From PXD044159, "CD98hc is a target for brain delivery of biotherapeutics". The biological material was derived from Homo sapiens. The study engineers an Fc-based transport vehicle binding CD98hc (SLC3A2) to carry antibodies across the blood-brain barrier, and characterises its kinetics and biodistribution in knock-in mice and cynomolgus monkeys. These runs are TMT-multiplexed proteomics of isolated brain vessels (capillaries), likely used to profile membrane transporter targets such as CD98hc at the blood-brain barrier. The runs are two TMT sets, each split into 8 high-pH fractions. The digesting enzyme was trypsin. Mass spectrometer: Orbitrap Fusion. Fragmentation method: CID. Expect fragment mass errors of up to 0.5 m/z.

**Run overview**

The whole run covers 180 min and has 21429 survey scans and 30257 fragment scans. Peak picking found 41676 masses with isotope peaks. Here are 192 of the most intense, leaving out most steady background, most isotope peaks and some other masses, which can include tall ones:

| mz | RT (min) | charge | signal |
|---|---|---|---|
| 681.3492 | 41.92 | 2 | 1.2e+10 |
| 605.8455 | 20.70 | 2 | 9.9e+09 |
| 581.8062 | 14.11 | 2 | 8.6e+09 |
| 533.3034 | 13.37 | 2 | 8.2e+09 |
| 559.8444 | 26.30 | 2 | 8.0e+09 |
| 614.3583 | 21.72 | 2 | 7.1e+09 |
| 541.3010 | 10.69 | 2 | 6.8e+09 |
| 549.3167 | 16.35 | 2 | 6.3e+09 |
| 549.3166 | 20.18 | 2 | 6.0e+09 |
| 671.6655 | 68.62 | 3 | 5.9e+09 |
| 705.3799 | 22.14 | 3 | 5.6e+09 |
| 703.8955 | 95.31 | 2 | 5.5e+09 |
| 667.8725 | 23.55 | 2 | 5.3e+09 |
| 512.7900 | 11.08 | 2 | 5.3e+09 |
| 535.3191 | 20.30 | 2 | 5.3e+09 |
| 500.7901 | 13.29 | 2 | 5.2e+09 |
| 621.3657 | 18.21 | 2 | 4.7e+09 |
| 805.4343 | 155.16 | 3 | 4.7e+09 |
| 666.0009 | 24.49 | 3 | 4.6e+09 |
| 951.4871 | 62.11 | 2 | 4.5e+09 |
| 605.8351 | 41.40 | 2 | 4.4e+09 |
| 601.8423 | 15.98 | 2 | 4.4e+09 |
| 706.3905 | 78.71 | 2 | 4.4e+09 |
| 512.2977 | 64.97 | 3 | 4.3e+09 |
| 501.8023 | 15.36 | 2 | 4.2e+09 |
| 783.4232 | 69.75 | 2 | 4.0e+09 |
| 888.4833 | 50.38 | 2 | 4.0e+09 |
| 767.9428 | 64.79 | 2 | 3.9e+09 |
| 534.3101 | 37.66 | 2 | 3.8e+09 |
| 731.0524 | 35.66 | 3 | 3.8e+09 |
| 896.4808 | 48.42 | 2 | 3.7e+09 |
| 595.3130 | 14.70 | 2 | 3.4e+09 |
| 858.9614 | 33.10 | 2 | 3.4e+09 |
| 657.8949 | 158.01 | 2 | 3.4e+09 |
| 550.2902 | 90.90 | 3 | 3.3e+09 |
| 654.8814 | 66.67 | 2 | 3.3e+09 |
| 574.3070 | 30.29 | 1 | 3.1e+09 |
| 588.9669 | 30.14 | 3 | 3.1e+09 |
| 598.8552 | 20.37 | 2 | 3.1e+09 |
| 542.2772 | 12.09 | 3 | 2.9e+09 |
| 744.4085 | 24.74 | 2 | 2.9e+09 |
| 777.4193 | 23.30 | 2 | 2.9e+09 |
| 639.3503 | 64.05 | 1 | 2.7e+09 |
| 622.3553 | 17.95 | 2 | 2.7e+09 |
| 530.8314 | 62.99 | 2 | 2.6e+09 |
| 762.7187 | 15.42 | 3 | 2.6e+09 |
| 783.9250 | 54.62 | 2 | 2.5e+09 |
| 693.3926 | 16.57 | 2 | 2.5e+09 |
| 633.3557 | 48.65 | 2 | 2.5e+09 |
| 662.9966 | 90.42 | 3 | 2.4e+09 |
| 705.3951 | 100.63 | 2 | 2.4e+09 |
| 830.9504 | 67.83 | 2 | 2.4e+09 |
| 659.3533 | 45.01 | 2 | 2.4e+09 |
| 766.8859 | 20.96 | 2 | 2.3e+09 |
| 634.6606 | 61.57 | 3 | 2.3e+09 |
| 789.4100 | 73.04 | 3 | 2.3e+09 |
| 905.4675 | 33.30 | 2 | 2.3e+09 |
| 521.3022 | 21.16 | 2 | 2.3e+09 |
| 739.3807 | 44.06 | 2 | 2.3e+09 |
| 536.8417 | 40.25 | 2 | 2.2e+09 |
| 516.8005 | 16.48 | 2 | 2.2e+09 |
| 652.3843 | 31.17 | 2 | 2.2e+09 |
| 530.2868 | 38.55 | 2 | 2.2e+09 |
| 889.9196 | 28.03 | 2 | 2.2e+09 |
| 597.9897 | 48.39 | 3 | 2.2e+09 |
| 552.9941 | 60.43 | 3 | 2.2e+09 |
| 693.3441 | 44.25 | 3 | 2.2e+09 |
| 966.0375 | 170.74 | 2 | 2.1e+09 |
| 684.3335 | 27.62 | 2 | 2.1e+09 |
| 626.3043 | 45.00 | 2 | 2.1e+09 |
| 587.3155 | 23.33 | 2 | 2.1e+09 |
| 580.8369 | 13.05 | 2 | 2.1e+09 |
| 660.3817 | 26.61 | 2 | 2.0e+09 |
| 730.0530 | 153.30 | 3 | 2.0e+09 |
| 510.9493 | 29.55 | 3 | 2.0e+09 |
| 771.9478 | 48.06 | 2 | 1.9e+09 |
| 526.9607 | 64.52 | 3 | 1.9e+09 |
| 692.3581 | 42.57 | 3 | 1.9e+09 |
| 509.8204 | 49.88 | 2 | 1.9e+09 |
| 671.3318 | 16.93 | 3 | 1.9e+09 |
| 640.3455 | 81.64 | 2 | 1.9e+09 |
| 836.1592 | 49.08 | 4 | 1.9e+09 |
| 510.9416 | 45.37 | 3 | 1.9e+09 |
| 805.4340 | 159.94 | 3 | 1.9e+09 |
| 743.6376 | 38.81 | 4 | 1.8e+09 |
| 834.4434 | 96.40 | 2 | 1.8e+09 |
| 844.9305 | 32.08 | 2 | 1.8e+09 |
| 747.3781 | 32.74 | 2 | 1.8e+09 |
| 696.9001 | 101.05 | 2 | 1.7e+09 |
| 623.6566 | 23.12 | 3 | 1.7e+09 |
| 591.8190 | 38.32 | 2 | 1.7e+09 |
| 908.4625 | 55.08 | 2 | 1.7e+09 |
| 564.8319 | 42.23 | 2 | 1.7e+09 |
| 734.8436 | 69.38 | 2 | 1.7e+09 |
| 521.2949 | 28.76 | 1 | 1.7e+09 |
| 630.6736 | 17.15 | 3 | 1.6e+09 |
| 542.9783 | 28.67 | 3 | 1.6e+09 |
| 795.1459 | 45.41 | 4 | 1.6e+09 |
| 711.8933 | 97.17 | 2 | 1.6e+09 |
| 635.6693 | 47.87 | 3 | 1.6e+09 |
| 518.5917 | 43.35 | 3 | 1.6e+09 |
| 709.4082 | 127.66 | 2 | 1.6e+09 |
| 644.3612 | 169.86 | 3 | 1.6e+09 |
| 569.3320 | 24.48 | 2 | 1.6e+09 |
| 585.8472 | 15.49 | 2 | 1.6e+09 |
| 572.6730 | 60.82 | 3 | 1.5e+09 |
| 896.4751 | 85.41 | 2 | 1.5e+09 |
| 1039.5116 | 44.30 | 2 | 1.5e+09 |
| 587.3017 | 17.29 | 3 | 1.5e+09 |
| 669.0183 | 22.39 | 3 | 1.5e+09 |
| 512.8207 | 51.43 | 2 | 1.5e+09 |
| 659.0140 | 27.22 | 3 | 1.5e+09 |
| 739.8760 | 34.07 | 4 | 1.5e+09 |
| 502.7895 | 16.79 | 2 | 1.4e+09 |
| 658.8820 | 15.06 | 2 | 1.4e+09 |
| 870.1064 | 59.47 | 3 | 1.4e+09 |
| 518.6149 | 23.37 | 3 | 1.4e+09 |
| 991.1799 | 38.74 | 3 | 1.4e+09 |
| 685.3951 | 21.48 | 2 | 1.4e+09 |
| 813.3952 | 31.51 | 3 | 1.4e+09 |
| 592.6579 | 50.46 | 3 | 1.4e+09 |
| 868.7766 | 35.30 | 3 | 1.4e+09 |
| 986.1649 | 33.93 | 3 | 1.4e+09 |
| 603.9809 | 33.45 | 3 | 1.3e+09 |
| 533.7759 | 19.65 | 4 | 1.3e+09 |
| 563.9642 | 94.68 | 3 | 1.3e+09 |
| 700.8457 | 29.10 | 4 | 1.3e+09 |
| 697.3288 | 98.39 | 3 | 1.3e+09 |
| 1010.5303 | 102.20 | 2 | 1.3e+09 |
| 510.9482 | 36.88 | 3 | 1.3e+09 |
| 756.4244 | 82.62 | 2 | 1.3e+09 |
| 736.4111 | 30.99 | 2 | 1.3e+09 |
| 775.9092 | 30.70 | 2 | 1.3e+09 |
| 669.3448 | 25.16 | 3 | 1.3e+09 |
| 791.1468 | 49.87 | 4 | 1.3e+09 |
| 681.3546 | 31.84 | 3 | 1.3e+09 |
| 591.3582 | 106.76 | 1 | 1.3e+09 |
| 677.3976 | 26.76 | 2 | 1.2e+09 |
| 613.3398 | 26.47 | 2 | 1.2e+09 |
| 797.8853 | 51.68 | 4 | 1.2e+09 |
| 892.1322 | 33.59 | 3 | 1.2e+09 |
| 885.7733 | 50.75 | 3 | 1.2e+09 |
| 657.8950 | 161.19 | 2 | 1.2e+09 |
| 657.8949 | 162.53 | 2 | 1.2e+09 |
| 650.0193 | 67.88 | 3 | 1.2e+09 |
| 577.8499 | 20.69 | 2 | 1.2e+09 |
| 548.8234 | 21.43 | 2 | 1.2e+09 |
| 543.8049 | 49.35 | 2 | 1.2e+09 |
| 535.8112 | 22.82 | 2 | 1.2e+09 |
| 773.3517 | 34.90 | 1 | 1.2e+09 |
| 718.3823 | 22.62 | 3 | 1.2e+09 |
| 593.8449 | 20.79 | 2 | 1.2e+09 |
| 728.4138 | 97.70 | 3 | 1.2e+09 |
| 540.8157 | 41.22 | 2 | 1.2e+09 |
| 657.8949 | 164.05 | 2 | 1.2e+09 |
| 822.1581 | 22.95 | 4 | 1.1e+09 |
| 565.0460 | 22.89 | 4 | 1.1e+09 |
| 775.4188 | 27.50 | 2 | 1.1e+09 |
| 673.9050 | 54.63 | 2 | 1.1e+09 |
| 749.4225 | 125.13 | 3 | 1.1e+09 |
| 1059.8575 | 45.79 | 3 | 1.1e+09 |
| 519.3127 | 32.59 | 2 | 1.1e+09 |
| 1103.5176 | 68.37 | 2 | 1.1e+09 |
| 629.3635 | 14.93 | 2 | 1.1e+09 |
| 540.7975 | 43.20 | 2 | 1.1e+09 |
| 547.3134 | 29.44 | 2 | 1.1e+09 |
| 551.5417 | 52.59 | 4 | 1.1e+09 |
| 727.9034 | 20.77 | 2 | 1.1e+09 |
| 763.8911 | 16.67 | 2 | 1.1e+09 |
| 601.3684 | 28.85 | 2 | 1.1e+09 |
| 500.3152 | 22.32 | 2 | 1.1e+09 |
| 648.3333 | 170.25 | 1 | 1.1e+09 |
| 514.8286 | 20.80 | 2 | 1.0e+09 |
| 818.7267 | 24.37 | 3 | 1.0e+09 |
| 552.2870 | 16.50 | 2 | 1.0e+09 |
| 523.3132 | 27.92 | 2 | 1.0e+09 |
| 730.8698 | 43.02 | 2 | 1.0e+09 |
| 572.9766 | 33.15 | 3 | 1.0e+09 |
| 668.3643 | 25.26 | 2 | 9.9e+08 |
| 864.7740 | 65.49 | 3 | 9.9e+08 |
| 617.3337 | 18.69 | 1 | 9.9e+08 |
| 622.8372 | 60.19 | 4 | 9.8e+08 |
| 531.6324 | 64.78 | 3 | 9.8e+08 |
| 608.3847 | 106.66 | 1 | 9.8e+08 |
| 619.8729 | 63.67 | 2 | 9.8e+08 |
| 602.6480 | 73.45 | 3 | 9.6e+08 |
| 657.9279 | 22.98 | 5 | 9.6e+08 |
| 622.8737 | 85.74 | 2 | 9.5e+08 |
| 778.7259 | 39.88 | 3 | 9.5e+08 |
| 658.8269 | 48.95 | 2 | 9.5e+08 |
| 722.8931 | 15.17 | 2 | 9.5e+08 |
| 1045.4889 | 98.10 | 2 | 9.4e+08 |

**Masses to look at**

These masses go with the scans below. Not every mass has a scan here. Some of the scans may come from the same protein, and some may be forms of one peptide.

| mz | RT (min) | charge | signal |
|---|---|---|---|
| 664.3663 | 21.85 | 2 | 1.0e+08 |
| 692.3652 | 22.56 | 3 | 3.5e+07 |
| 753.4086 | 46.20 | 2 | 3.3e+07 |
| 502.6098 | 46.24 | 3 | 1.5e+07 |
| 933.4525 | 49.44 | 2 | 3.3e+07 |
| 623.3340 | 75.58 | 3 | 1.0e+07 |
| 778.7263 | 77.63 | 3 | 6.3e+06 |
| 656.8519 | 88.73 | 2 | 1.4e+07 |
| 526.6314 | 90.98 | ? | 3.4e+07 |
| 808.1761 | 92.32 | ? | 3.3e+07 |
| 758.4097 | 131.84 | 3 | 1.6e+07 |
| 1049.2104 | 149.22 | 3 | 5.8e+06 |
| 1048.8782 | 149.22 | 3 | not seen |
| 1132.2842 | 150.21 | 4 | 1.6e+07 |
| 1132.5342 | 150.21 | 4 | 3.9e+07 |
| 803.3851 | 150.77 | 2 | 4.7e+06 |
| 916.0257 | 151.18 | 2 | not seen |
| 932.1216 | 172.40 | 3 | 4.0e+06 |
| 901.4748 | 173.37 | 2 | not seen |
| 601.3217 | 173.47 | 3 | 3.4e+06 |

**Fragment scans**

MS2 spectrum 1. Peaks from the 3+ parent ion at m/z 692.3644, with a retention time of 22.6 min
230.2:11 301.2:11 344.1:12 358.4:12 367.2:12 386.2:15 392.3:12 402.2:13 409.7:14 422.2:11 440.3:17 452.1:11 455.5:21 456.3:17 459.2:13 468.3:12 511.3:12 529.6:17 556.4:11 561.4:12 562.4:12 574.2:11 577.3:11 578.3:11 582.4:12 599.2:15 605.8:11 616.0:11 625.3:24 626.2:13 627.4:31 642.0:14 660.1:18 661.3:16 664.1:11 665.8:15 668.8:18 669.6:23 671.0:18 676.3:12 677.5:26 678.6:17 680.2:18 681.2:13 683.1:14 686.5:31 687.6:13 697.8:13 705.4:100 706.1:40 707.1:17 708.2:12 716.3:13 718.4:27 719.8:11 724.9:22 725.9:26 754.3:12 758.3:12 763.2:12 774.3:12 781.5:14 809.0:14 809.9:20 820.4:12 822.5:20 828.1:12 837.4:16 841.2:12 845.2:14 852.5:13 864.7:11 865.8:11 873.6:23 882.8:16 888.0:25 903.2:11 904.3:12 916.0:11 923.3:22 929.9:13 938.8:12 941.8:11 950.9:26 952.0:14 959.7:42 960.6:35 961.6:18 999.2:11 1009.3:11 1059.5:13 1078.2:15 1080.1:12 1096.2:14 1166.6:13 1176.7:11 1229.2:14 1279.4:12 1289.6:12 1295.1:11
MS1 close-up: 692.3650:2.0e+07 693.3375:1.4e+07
Likeliest peptide: (tmt)-ATGPAPGPTGEREPAAGPGR, probability 0.99
Peak labels:
m/z 386.2: y4
m/z 625.3: y7
m/z 754.3: y8
m/z 676.3: y14^2
m/z 724.9: y15^2
m/z 809.0: y17^2
m/z 837.4: y18^2
m/z 888.0: y19^2
m/z 301.2: b1
m/z 402.2: b2
m/z 459.2: b3
m/z 556.4: b4
m/z 627.4: b5
m/z 781.5: b7
m/z 725.9: b13^2
m/z 774.3: b14^2
m/z 809.9: b15^2
m/z 950.9: b19^2
m/z 686.5: p-H2O^3
m/z 626.2: y7 M+1

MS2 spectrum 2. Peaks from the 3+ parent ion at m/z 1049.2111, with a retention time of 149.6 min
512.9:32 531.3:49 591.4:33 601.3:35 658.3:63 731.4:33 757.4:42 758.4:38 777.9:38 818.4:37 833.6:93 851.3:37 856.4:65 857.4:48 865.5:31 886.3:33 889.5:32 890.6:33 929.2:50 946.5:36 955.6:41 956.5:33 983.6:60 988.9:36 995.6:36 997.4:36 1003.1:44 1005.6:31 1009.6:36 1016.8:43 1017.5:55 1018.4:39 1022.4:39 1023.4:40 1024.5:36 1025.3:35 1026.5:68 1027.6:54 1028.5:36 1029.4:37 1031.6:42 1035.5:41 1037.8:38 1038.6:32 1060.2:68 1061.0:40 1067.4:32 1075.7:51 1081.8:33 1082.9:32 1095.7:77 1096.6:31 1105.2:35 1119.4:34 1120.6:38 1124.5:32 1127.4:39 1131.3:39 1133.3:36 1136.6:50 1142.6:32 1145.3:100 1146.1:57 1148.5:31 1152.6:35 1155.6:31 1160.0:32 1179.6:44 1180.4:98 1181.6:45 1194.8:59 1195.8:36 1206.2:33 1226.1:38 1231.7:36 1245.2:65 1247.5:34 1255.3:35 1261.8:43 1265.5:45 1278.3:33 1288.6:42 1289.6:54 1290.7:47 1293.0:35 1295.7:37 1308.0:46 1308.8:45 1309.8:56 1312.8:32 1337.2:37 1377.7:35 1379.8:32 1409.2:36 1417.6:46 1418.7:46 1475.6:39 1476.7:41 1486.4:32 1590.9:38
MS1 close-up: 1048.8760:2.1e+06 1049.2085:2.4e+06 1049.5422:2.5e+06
Likeliest peptide: (tmt)-VSDSISAQYPVVDHEFDAVVVGAGGAGLR at M+1, probability 0.60; (tmt)-VSDSISAQ(deam)YPVVDHEFDAVVVGAGGAGLR, probability 0.15
Peak labels (best match):
m/z 601.3: y7
m/z 658.3: y8
m/z 757.4: y9
m/z 856.4: y10
m/z 955.6: y11
m/z 1026.5: y12
m/z 1288.6: y14
m/z 1417.6: y15
m/z 777.9: y16^2
m/z 1409.2: y28^2
m/z 731.4: b5
m/z 818.4: b6
m/z 889.5: b7
m/z 1017.5: b8
m/z 1180.4: b9
m/z 929.2: b15^2
m/z 1060.2: b17^2
m/z 1095.7: b18^2
m/z 1308.0: b23^2 or y26^2
m/z 1018.4: b8 M+1
m/z 1027.6: y12 M+1
m/z 1181.6: b9 M+1
m/z 1418.7: y15 M+1

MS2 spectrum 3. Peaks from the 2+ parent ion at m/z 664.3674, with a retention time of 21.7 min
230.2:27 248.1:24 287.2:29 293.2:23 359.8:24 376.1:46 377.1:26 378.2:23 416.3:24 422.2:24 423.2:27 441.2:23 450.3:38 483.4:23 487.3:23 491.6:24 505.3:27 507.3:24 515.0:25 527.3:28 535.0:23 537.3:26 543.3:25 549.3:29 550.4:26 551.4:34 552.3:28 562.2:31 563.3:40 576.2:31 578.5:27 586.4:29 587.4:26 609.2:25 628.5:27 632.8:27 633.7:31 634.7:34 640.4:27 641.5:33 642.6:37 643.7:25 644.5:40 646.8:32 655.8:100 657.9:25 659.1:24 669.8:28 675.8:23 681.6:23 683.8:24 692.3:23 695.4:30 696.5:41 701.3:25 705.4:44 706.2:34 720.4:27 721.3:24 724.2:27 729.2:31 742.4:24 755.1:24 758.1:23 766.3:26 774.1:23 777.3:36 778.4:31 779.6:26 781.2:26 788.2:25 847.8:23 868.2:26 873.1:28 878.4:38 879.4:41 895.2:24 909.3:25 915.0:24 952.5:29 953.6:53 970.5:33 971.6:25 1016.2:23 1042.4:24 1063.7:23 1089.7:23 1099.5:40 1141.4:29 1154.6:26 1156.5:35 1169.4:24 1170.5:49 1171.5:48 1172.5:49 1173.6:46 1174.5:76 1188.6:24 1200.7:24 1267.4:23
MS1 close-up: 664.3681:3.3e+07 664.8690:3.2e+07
Likeliest peptide: (tmt)-GYTGSAGEK(tmt), probability 0.90
Peak labels:
m/z 376.1: y1
m/z 505.3: y2
m/z 562.2: y3
m/z 720.4: y5
m/z 777.3: y6
m/z 878.4: y7
m/z 287.2: b1
m/z 450.3: b2
m/z 551.4: b3
m/z 695.4: b5
m/z 766.3: b6
m/z 952.5: b8
m/z 487.3: y2-H2O
m/z 422.2: a2

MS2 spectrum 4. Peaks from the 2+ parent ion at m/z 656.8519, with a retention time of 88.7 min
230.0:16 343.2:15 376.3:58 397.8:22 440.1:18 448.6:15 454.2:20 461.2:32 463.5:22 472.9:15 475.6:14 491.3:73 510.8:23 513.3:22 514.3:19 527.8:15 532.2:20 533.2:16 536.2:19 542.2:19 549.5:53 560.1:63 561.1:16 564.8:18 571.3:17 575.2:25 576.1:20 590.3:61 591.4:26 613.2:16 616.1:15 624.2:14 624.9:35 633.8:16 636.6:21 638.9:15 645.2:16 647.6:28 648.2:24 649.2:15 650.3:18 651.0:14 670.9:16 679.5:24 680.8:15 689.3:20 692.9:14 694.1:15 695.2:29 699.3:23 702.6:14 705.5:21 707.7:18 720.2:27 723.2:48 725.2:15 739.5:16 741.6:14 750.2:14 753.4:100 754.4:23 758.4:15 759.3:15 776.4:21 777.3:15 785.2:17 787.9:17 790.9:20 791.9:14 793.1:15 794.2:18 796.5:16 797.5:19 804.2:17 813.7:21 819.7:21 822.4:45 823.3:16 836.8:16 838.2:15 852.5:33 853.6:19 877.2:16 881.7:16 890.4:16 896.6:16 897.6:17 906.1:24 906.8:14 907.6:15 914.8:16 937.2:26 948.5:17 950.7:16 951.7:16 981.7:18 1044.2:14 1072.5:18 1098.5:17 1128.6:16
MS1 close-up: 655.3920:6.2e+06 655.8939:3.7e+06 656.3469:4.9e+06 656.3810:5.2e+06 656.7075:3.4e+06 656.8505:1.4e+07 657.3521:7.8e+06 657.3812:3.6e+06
Likeliest peptide: SPFEVYVDK(tmt), probability 0.99
Peak labels:
m/z 376.3: y1
m/z 491.3: y2
m/z 590.3: y3
m/z 753.4: y4
m/z 852.5: y5
m/z 981.7: y6
m/z 1128.6: y7
m/z 461.2: b4
m/z 560.1: b5
m/z 723.2: b6
m/z 822.4: b7
m/z 542.2: b5-H2O
m/z 561.1: b5 M+1
m/z 591.4: y3 M+1
m/z 754.4: y4 M+1
m/z 823.3: b7 M+1
m/z 853.6: y5 M+1

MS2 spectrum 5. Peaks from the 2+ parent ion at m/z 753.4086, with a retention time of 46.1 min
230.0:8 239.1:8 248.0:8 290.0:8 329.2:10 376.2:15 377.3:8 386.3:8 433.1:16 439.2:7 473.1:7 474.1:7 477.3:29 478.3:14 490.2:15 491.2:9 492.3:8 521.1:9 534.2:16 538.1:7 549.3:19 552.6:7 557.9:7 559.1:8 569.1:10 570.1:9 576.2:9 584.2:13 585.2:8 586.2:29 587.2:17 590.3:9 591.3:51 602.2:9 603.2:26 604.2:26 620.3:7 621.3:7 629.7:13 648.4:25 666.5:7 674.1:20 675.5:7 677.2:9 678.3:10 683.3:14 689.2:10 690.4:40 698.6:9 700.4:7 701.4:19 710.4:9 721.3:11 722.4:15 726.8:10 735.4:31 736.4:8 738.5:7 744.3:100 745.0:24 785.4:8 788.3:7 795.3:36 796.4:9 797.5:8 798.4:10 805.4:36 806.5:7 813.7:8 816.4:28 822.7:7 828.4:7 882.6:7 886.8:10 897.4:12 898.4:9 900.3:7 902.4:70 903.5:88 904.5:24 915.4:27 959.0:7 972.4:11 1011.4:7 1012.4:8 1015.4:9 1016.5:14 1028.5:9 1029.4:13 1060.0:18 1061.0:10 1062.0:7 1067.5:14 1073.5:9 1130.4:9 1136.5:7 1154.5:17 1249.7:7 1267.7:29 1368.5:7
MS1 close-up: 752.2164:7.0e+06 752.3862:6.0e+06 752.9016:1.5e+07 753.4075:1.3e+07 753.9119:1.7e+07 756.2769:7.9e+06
Likeliest peptide: HTLSYVDVGTGK(tmt), probability 0.99
Peak labels:
m/z 376.2: y1
m/z 433.1: y2
m/z 591.3: y4
m/z 690.4: y5
m/z 805.4: y6
m/z 904.5: y7
m/z 1067.5: y8
m/z 1154.5: y9
m/z 1267.7: y10
m/z 239.1: b2
m/z 439.2: b4
m/z 602.2: b5
m/z 701.4: b6
m/z 816.4: b7
m/z 915.4: b8
m/z 972.4: b9
m/z 1073.5: b10
m/z 1130.4: b11
m/z 1136.5: y9-H2O
m/z 1249.7: y10-H2O
m/z 584.2: b5-H2O
m/z 683.3: b6-H2O
m/z 798.4: b7-H2O
m/z 897.4: b8-H2O
m/z 534.2: y3 or y8^2
m/z 744.3: p-H2O^2
m/z 806.5: y6 M+1
m/z 898.4: b8-H2O M+1

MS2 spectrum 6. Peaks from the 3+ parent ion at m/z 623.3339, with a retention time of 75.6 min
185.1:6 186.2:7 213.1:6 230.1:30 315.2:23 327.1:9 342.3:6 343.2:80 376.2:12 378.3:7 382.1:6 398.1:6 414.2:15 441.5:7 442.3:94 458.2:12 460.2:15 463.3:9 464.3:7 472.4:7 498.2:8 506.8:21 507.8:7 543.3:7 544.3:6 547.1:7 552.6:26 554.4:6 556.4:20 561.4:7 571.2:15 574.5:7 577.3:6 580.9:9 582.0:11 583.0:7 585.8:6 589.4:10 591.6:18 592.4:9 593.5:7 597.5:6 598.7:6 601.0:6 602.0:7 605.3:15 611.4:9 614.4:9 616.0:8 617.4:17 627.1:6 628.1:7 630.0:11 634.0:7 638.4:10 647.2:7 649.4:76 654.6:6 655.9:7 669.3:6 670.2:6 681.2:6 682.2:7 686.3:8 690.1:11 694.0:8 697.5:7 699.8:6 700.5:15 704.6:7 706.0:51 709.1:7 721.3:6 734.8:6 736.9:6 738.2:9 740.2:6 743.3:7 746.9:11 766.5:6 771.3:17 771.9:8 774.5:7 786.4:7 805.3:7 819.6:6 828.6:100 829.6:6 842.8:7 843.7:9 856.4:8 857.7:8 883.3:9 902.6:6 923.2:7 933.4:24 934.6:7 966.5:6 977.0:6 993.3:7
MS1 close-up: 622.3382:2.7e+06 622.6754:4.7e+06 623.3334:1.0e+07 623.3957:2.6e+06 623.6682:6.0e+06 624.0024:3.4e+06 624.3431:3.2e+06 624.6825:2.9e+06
Likeliest peptide: LVNMLDAVQENQHK(tmt), probability 0.99
Peak labels:
m/z 376.2: y1
m/z 506.8: y6^2
m/z 556.4: y7^2
m/z 591.6: y8^2
m/z 649.4: y9^2
m/z 706.0: y10^2
m/z 771.3: y11^2
m/z 828.6: y12^2
m/z 213.1: b2
m/z 327.1: b3
m/z 458.2: b4
m/z 571.2: b5
m/z 686.3: b6
m/z 856.4: b8
m/z 614.4: b11^2
m/z 746.9: b13^2
m/z 605.3: b11-H2O^2
m/z 185.1: a2
m/z 617.4: p-H2O^3

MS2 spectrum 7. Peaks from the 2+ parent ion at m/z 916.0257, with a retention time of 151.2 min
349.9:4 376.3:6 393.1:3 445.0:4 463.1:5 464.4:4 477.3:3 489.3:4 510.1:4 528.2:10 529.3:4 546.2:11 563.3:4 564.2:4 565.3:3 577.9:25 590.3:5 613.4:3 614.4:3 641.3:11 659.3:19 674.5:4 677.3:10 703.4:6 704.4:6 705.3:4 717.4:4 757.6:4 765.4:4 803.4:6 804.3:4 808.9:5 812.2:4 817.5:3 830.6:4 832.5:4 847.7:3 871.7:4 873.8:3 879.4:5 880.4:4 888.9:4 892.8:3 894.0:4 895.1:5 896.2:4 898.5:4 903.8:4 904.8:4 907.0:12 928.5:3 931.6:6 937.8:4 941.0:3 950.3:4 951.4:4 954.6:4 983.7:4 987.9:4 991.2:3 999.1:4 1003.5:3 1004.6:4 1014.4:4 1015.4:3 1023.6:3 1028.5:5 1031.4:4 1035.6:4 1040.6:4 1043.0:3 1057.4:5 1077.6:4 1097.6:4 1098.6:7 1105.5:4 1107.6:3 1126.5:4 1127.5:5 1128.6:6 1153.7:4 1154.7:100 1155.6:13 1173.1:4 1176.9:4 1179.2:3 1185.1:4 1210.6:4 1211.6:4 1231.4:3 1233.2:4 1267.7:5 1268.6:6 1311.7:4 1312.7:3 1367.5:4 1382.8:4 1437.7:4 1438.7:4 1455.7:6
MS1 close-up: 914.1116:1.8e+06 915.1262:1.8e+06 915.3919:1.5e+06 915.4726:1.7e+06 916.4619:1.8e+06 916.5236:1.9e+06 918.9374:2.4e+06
Likeliest peptide: TISFDIPPQEILTK(tmt), probability 0.99
Peak labels:
m/z 376.3: y1
m/z 477.3: y2
m/z 590.3: y3
m/z 703.4: y4
m/z 832.5: y5
m/z 1154.7: y8
m/z 577.9: y8^2
m/z 1267.7: y9
m/z 1382.8: y10
m/z 564.2: b5
m/z 677.3: b6
m/z 1128.6: b10
m/z 1455.7: b13
m/z 546.2: b5-H2O
m/z 659.3: b6-H2O
m/z 1437.7: b13-H2O
m/z 907.0: p-H2O^2
m/z 1155.6: y8 M+1

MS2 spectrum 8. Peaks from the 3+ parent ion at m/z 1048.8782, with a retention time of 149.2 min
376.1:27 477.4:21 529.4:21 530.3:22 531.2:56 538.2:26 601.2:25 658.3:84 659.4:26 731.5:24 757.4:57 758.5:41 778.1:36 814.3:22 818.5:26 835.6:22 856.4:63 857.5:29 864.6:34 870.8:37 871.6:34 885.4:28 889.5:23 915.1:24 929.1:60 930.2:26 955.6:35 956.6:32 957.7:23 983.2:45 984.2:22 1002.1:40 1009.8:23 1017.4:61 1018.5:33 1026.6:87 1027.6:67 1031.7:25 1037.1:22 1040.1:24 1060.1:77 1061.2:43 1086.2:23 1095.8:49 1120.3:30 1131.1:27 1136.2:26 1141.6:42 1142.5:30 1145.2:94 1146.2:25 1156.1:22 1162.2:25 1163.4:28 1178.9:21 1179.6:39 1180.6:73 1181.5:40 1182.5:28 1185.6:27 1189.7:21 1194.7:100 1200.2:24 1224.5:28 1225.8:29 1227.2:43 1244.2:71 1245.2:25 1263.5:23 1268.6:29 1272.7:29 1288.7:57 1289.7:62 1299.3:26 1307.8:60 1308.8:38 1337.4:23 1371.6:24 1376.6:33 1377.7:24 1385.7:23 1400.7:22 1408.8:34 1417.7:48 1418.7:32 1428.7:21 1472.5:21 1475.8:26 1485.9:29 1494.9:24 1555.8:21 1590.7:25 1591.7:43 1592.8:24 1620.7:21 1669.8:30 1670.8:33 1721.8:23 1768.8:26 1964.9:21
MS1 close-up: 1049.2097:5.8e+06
Likeliest peptide: (tmt)-VSDSISAQYPVVDHEFDAVVVGAGGAGLR, probability 0.99
Peak labels:
m/z 530.3: y6
m/z 601.2: y7
m/z 658.3: y8
m/z 757.4: y9
m/z 856.4: y10
m/z 955.6: y11
m/z 1026.6: y12
m/z 1141.6: y13
m/z 1288.7: y14
m/z 1417.7: y15
m/z 778.1: y16^2
m/z 1669.8: y17
m/z 835.6: y17^2
m/z 1768.8: y18
m/z 885.4: y18^2
m/z 1964.9: y20
m/z 983.2: y20^2
m/z 1307.8: y26^2
m/z 1408.8: y28^2
m/z 531.2: b3
m/z 731.5: b5
m/z 818.5: b6
m/z 889.5: b7
m/z 1017.4: b8
m/z 1180.6: b9
m/z 1376.6: b11
m/z 1475.8: b12
m/z 1590.7: b13
m/z 864.6: b14^2
m/z 929.1: b15^2
m/z 1060.1: b17^2
m/z 1095.8: b18^2
m/z 1145.2: b19^2
m/z 1194.7: b20^2
m/z 1244.2: b21^2
m/z 1272.7: b22^2
m/z 1485.9: b28^2
m/z 1136.2: b19-H2O^2
m/z 1185.6: b20-H2O^2
m/z 1299.3: b23-H2O^2 or y26-NH3^2
m/z 1400.7: b26^2 or y15-NH3
m/z 659.4: y8 M+1
m/z 857.5: y10 M+1
m/z 1018.5: b8 M+1
m/z 1027.6: y12 M+1
m/z 1142.5: y13 M+1
m/z 1181.5: b9 M+1
m/z 1377.7: b11 M+1
m/z 1418.7: y15 M+1
m/z 1670.8: y17 M+1

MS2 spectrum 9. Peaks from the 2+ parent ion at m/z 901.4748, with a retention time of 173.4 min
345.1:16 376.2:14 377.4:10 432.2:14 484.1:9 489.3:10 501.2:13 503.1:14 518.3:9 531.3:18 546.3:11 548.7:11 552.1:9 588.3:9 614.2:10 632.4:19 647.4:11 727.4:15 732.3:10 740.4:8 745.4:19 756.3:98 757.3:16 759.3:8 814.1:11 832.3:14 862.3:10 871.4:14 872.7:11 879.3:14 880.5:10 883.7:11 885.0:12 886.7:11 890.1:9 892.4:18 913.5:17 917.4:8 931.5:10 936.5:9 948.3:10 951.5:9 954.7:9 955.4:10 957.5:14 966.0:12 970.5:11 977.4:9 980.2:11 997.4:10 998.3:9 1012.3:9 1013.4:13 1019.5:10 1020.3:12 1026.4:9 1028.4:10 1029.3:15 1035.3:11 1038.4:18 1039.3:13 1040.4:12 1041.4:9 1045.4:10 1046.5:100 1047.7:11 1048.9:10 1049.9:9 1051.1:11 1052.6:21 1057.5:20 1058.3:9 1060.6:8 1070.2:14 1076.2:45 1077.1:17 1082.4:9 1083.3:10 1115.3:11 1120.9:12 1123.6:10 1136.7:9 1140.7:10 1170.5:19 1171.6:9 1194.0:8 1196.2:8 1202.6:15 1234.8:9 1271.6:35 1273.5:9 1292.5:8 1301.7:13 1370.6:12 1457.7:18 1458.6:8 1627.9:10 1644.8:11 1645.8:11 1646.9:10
Likeliest peptide: (tmt)-DSVTISVDGVVYYR, probability 0.90
Peak labels:
m/z 501.2: y3
m/z 756.3: y6
m/z 871.4: y7
m/z 970.5: y8
m/z 1057.5: y9
m/z 1170.5: y10
m/z 1271.6: y11
m/z 1370.6: y12
m/z 1457.7: y13
m/z 345.1: b1
m/z 432.2: b2
m/z 531.3: b3
m/z 632.4: b4
m/z 745.4: b5
m/z 832.3: b6
m/z 931.5: b7
m/z 1046.5: b8
m/z 1202.6: b10
m/z 1301.7: b11
m/z 727.4: b5-H2O
m/z 913.5: b7-H2O
m/z 892.4: p-H2O^2
m/z 757.3: y6 M+1
m/z 1047.7: b8 M+1
m/z 1058.3: y9 M+1
m/z 1171.6: y10 M+1
m/z 1458.6: y13 M+1

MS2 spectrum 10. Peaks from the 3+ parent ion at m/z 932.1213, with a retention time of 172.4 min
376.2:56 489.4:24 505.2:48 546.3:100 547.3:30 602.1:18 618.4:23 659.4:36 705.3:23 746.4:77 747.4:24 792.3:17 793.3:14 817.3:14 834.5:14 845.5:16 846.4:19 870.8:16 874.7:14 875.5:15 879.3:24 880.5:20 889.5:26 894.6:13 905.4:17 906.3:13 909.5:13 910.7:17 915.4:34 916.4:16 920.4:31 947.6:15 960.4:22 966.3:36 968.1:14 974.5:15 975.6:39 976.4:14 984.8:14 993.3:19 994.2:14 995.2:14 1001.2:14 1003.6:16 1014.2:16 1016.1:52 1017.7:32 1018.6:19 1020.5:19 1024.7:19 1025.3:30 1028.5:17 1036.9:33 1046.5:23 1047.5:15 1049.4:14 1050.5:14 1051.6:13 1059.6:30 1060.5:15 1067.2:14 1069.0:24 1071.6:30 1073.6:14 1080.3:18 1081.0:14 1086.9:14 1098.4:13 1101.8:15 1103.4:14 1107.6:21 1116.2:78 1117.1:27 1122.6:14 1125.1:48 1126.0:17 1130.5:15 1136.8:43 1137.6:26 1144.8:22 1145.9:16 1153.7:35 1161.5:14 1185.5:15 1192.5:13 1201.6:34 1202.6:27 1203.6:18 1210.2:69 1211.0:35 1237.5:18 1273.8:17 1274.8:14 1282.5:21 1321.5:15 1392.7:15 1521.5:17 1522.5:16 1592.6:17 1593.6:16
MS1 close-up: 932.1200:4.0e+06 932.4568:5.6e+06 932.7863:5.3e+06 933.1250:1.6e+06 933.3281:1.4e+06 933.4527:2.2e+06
Likeliest peptide: AHEPTYFTVDC(cam)AEAGQGDVSIGIK(tmt), probability 0.99
Peak labels:
m/z 376.2: y1
m/z 489.4: y2
m/z 546.3: y3
m/z 659.4: y4
m/z 746.4: y5
m/z 845.5: y6
m/z 960.4: y7
m/z 1017.7: y8
m/z 1202.6: y10
m/z 1273.8: y11
m/z 817.3: y14^2
m/z 1130.5: y19^2
m/z 1046.5: b9
m/z 1161.5: b10
m/z 1321.5: b11
m/z 1521.5: b13
m/z 1592.6: b14
m/z 889.5: b16^2
m/z 1025.3: b19^2
m/z 1125.1: b21^2
m/z 1153.7: b22^2
m/z 1210.2: b23^2
m/z 1059.6: b20-H2O^2
m/z 1116.2: b21-H2O^2
m/z 547.3: y3 M+1
m/z 747.4: y5 M+1
m/z 1018.6: y8 M+1
m/z 1047.5: b9 M+1
m/z 1203.6: y10 M+1
m/z 1274.8: y11 M+1
m/z 1522.5: b13 M+1
m/z 1593.6: b14 M+1

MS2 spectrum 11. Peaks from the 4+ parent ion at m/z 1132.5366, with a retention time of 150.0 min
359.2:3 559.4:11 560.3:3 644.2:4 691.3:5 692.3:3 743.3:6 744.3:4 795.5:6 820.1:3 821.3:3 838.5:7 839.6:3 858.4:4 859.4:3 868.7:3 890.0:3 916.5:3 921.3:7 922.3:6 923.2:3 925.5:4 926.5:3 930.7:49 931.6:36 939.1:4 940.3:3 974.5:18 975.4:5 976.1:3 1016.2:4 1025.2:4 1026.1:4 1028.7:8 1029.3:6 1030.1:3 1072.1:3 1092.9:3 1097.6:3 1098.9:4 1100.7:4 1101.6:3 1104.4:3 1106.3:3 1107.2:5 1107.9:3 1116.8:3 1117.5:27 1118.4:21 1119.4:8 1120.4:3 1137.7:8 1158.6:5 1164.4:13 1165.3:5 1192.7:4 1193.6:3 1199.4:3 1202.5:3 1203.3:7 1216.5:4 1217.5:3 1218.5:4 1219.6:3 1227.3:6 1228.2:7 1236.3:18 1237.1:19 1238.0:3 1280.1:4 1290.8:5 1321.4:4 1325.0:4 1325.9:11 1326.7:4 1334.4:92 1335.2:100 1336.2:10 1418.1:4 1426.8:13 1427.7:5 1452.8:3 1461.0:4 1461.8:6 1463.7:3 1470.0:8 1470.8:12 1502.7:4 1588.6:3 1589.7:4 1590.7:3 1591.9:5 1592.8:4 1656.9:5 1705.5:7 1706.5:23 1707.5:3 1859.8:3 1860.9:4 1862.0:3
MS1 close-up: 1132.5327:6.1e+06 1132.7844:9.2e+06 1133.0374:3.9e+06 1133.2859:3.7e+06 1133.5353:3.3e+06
Likeliest peptide: (tmt)-VEYTPYEEGLHSVDVTYDGSPVPSSPFQVPVTEGC(cam)DPSR at M+1, probability 0.85
Peak labels:
m/z 359.2: y3
m/z 691.3: y6
m/z 921.3: y8
m/z 1117.5: y10
m/z 559.4: y10^2
m/z 1216.5: y11
m/z 1859.8: y17
m/z 930.7: y17^2
m/z 1028.7: y19^2
m/z 1072.1: y20^2
m/z 974.5: b15^2
m/z 1164.4: b18^2
m/z 1192.7: b19^2
m/z 1236.3: b20^2
m/z 1334.4: b22^2
m/z 1470.0: b25^2
m/z 1591.9: b27^2
m/z 1705.5: b29^2
m/z 692.3: y6 M+1
m/z 1118.4: y10 M+1
m/z 1217.5: y11 M+1
m/z 1860.9: y17 M+1

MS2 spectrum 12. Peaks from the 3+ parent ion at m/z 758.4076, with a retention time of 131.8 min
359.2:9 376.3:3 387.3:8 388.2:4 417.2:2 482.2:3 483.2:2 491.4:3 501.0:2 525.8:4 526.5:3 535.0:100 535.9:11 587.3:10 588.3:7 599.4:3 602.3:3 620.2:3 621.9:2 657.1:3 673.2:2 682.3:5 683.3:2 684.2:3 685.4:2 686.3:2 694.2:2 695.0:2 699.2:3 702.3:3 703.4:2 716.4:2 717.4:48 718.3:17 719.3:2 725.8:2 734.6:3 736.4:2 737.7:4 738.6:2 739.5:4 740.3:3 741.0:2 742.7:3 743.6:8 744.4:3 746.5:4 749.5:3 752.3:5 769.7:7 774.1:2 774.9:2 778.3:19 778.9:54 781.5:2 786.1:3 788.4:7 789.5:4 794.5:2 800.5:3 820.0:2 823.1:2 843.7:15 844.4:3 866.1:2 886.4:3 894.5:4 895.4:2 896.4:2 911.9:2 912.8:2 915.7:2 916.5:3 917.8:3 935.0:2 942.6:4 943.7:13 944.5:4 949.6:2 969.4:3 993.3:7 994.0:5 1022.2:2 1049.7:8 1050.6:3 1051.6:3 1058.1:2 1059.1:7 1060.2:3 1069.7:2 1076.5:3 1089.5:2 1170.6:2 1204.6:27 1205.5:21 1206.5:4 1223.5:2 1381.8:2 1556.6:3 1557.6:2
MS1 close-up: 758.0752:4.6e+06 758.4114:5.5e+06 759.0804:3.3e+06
Likeliest peptide: (tmt)-GTITDAPGFDPLRDAEVLR at M+1, probability 0.90
Peak labels:
m/z 387.3: y3
m/z 587.3: y5
m/z 702.3: y6
m/z 535.0: y9^2
m/z 778.3: y14^2
m/z 886.4: y16^2
m/z 602.3: b4
m/z 717.4: b5
m/z 359.2: b5^2
m/z 788.4: b6
m/z 1089.5: b9
m/z 1204.6: b10
m/z 843.7: b14^2
m/z 943.7: b16^2
m/z 1049.7: b18^2
m/z 718.3: b5 M+1
m/z 789.5: b6 M+1
m/z 1205.5: b10 M+1

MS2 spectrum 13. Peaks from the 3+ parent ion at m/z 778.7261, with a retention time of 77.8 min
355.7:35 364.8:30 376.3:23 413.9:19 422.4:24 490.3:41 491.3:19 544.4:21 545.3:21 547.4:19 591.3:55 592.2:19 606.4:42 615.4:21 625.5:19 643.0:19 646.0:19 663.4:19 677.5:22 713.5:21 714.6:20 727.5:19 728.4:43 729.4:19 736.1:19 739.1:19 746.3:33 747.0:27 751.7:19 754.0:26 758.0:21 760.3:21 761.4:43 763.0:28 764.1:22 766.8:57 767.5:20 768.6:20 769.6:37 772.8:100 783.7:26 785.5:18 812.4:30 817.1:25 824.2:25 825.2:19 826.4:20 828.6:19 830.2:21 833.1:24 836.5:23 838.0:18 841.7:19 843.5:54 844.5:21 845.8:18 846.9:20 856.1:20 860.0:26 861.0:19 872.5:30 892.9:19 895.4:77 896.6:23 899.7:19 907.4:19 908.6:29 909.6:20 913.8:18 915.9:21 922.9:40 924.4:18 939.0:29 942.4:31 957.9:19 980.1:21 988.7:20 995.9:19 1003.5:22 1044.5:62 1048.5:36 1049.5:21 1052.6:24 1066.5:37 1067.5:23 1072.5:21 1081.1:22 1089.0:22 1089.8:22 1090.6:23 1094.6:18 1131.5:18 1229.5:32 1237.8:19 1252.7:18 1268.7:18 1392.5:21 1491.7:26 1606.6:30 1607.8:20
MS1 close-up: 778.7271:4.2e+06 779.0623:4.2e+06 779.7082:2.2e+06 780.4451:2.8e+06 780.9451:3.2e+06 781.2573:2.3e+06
Likeliest peptide: (tmt)-VESSEFGTYYVDHTNK(tmt), probability 0.99
Peak labels:
m/z 376.3: y1
m/z 490.3: y2
m/z 591.3: y3
m/z 728.4: y4
m/z 364.8: y4^2
m/z 843.5: y5
m/z 422.4: y5^2
m/z 942.4: y6
m/z 1268.7: y8
m/z 895.4: y13^2
m/z 939.0: y14^2
m/z 1003.5: y15^2
m/z 545.3: b3
m/z 761.4: b5
m/z 908.6: b6
m/z 1066.5: b8
m/z 1229.5: b9
m/z 615.4: b9^2
m/z 1392.5: b10
m/z 1491.7: b11
m/z 746.3: b11^2
m/z 1606.6: b12
m/z 872.5: b13^2
m/z 922.9: b14^2
m/z 980.1: b15^2
m/z 826.4: y5-NH3
m/z 924.4: y6-H2O
m/z 606.4: b9-H2O^2
m/z 772.8: p-H2O^3
m/z 592.2: y3 M+1
m/z 729.4: y4 M+1
m/z 844.5: y5 M+1
m/z 909.6: b6 M+1
m/z 1067.5: b8 M+1
m/z 1607.8: b12 M+1

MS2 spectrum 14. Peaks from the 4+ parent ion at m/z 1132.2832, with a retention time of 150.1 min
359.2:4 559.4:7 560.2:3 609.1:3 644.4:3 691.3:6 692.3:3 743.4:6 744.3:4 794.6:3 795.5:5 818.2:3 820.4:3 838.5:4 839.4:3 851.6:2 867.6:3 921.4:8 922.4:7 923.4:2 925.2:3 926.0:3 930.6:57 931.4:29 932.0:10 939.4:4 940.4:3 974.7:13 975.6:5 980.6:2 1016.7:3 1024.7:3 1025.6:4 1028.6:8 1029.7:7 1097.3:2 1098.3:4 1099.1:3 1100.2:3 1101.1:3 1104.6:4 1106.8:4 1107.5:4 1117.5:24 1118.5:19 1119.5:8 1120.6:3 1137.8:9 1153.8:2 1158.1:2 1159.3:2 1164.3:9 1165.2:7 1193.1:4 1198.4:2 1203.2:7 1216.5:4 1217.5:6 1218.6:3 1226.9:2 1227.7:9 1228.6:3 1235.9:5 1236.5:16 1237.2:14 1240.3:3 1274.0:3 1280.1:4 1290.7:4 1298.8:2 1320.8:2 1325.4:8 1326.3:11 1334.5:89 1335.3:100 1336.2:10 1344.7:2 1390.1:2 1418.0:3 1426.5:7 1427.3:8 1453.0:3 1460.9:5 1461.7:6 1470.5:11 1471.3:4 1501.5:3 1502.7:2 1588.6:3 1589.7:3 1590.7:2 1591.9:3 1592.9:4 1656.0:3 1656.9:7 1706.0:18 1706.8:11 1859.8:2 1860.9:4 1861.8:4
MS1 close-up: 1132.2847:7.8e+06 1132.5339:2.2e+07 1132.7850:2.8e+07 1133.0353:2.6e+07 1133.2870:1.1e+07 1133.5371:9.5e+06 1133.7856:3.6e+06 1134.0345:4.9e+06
Likeliest peptide: (tmt)-VEYTPYEEGLHSVDVTYDGSPVPSSPFQVPVTEGC(cam)DPSR, probability 0.99
Peak labels:
m/z 359.2: y3
m/z 691.3: y6
m/z 820.4: y7
m/z 921.4: y8
m/z 1117.5: y10
m/z 1216.5: y11
m/z 1344.7: y12
m/z 1588.6: y14
m/z 1859.8: y17
m/z 930.6: y17^2
m/z 1028.6: y19^2
m/z 1158.1: y22^2
m/z 974.7: b15^2
m/z 1164.3: b18^2
m/z 1334.5: b22^2
m/z 1591.9: b27^2
m/z 1656.0: b28^2
m/z 1236.5: b20^2 or y34^3
m/z 692.3: y6 M+1
m/z 1118.5: y10 M+1
m/z 1589.7: y14 M+1

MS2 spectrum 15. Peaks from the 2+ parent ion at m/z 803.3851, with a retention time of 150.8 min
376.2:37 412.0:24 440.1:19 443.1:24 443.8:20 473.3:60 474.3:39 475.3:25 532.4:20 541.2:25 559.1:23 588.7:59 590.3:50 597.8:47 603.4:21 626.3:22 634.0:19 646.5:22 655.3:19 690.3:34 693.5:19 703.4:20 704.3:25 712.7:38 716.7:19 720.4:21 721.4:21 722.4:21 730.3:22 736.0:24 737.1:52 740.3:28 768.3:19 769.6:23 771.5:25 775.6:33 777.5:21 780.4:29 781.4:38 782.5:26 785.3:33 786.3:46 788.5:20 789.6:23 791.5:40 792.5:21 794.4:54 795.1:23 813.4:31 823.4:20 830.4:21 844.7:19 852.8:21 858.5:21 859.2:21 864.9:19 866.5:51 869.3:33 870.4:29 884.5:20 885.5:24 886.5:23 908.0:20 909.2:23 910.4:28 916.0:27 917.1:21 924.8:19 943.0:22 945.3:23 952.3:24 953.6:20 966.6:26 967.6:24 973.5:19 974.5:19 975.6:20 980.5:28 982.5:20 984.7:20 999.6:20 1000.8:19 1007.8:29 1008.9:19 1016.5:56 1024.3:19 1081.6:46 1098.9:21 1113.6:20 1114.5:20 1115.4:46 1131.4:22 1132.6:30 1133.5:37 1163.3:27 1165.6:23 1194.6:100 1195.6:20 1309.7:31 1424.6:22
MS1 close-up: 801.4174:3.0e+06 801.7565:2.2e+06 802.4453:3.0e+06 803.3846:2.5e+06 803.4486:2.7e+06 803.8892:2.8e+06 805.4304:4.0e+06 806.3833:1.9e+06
Likeliest peptide: (tmt)-NVFFENTIDDY, probability 0.99
Peak labels:
m/z 626.3: y5
m/z 740.3: y6
m/z 869.3: y7
m/z 1016.5: y8
m/z 590.3: b3
m/z 866.5: b5
m/z 980.5: b6
m/z 1081.6: b7
m/z 1194.6: b8
m/z 1309.7: b9
m/z 1424.6: b10
m/z 720.4: b4-NH3
m/z 794.4: p-H2O^2
m/z 1195.6: b8 M+1

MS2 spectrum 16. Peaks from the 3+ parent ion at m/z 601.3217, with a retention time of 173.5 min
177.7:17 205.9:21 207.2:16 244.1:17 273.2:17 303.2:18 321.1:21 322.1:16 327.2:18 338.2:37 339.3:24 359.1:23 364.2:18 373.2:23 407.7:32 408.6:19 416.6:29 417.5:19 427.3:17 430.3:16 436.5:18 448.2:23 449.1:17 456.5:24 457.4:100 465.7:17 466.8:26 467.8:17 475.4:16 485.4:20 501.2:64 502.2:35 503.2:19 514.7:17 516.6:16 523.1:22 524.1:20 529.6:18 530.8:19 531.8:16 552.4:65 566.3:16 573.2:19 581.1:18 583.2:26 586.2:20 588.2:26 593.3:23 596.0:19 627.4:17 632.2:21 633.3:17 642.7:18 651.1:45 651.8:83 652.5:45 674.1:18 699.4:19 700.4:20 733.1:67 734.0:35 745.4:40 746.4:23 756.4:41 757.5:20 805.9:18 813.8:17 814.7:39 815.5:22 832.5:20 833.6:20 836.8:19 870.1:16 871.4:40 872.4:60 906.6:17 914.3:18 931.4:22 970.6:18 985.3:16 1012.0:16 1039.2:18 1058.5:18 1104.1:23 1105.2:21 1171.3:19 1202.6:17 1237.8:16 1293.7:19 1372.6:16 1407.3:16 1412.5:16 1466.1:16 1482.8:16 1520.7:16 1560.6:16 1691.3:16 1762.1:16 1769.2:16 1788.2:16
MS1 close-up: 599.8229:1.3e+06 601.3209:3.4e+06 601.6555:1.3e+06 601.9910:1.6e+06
The same neutral mass as scan 9, in a different charge state and at about the same time. The peaks in common include that scan's b5, b6, b10, y3, y6, y7 and y8.
Likeliest peptide: (tmt)-DSVTISVDGVVYYR, probability 0.99
Peak labels:
m/z 338.2: y2
m/z 501.2: y3
m/z 699.4: y5
m/z 756.4: y6
m/z 871.4: y7
m/z 436.5: y7^2
m/z 970.6: y8
m/z 745.4: b5
m/z 832.5: b6
m/z 552.4: b9^2
m/z 1202.6: b10
m/z 651.8: b11^2
m/z 733.1: b12^2
m/z 814.7: b13^2
m/z 321.1: y2-NH3
m/z 583.2: y4-NH3
m/z 627.4: y11-H2O^2
m/z 457.4: b7-H2O^2
m/z 514.7: b8-H2O^2
m/z 746.4: b5 M+1
m/z 757.5: y6 M+1

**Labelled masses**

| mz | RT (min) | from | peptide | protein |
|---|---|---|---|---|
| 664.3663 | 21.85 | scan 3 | (tmt)-GYTGSAGEK(tmt) | COL16A1 |
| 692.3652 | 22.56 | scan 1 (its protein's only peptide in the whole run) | (tmt)-ATGPAPGPTGEREPAAGPGR | MAP6 (rests on one peptide) |
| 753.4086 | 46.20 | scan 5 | HTLSYVDVGTGK(tmt) | SDHA |
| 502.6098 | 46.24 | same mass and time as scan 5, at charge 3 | HTLSYVDVGTGK(tmt) | SDHA |
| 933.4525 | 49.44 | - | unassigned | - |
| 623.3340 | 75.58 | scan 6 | LVNMLDAVQENQHK(tmt) | CAVIN2 |
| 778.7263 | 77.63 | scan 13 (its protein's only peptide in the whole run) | (tmt)-VESSEFGTYYVDHTNK(tmt) | SAV1 (rests on one peptide) |
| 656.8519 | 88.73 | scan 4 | SPFEVYVDK(tmt) | FLNA |
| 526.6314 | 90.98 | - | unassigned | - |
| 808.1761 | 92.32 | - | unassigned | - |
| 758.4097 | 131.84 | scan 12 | (tmt)-GTITDAPGFDPLRDAEVLR at M+1 | ANXA11 |
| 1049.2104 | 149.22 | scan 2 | (tmt)-VSDSISAQYPVVDHEFDAVVVGAGGAGLR at M+1 (uncertain) | SDHA, if the peptide is right |
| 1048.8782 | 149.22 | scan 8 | (tmt)-VSDSISAQYPVVDHEFDAVVVGAGGAGLR | SDHA |
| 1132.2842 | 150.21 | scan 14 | (tmt)-VEYTPYEEGLHSVDVTYDGSPVPSSPFQVPVTEGC(cam)DPSR | FLNA |
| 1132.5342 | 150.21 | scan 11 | (tmt)-VEYTPYEEGLHSVDVTYDGSPVPSSPFQVPVTEGC(cam)DPSR at M+1 | FLNA |
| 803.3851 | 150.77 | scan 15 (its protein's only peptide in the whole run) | (tmt)-NVFFENTIDDY | SCAI (rests on one peptide) |
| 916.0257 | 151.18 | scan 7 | TISFDIPPQEILTK(tmt) | STOM |
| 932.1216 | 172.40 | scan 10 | AHEPTYFTVDC(cam)AEAGQGDVSIGIK(tmt) | FLNA |
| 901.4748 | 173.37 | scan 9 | (tmt)-DSVTISVDGVVYYR | STOM |
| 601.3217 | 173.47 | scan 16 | (tmt)-DSVTISVDGVVYYR | STOM |

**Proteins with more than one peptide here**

- Scans 4, 10, 11 and 14: 3 peptides of Filamin-A (FLNA, P21333). These scans cover residues 368-376, 786-809 and 1319-1357 of its 2647 residues.
- Scans 5 and 8: 2 peptides of Succinate dehydrogenase [ubiquinone] flavoprotein subunit, mitochondrial (SDHA, P31040). These scans cover residues 47-75 and 625-636 of its 664 residues. Scan 2 may belong here too.
- Scans 7, 9 and 16: 2 peptides of Stomatin (STOM, P27105). These scans cover residues 98-125 of its 288 residues.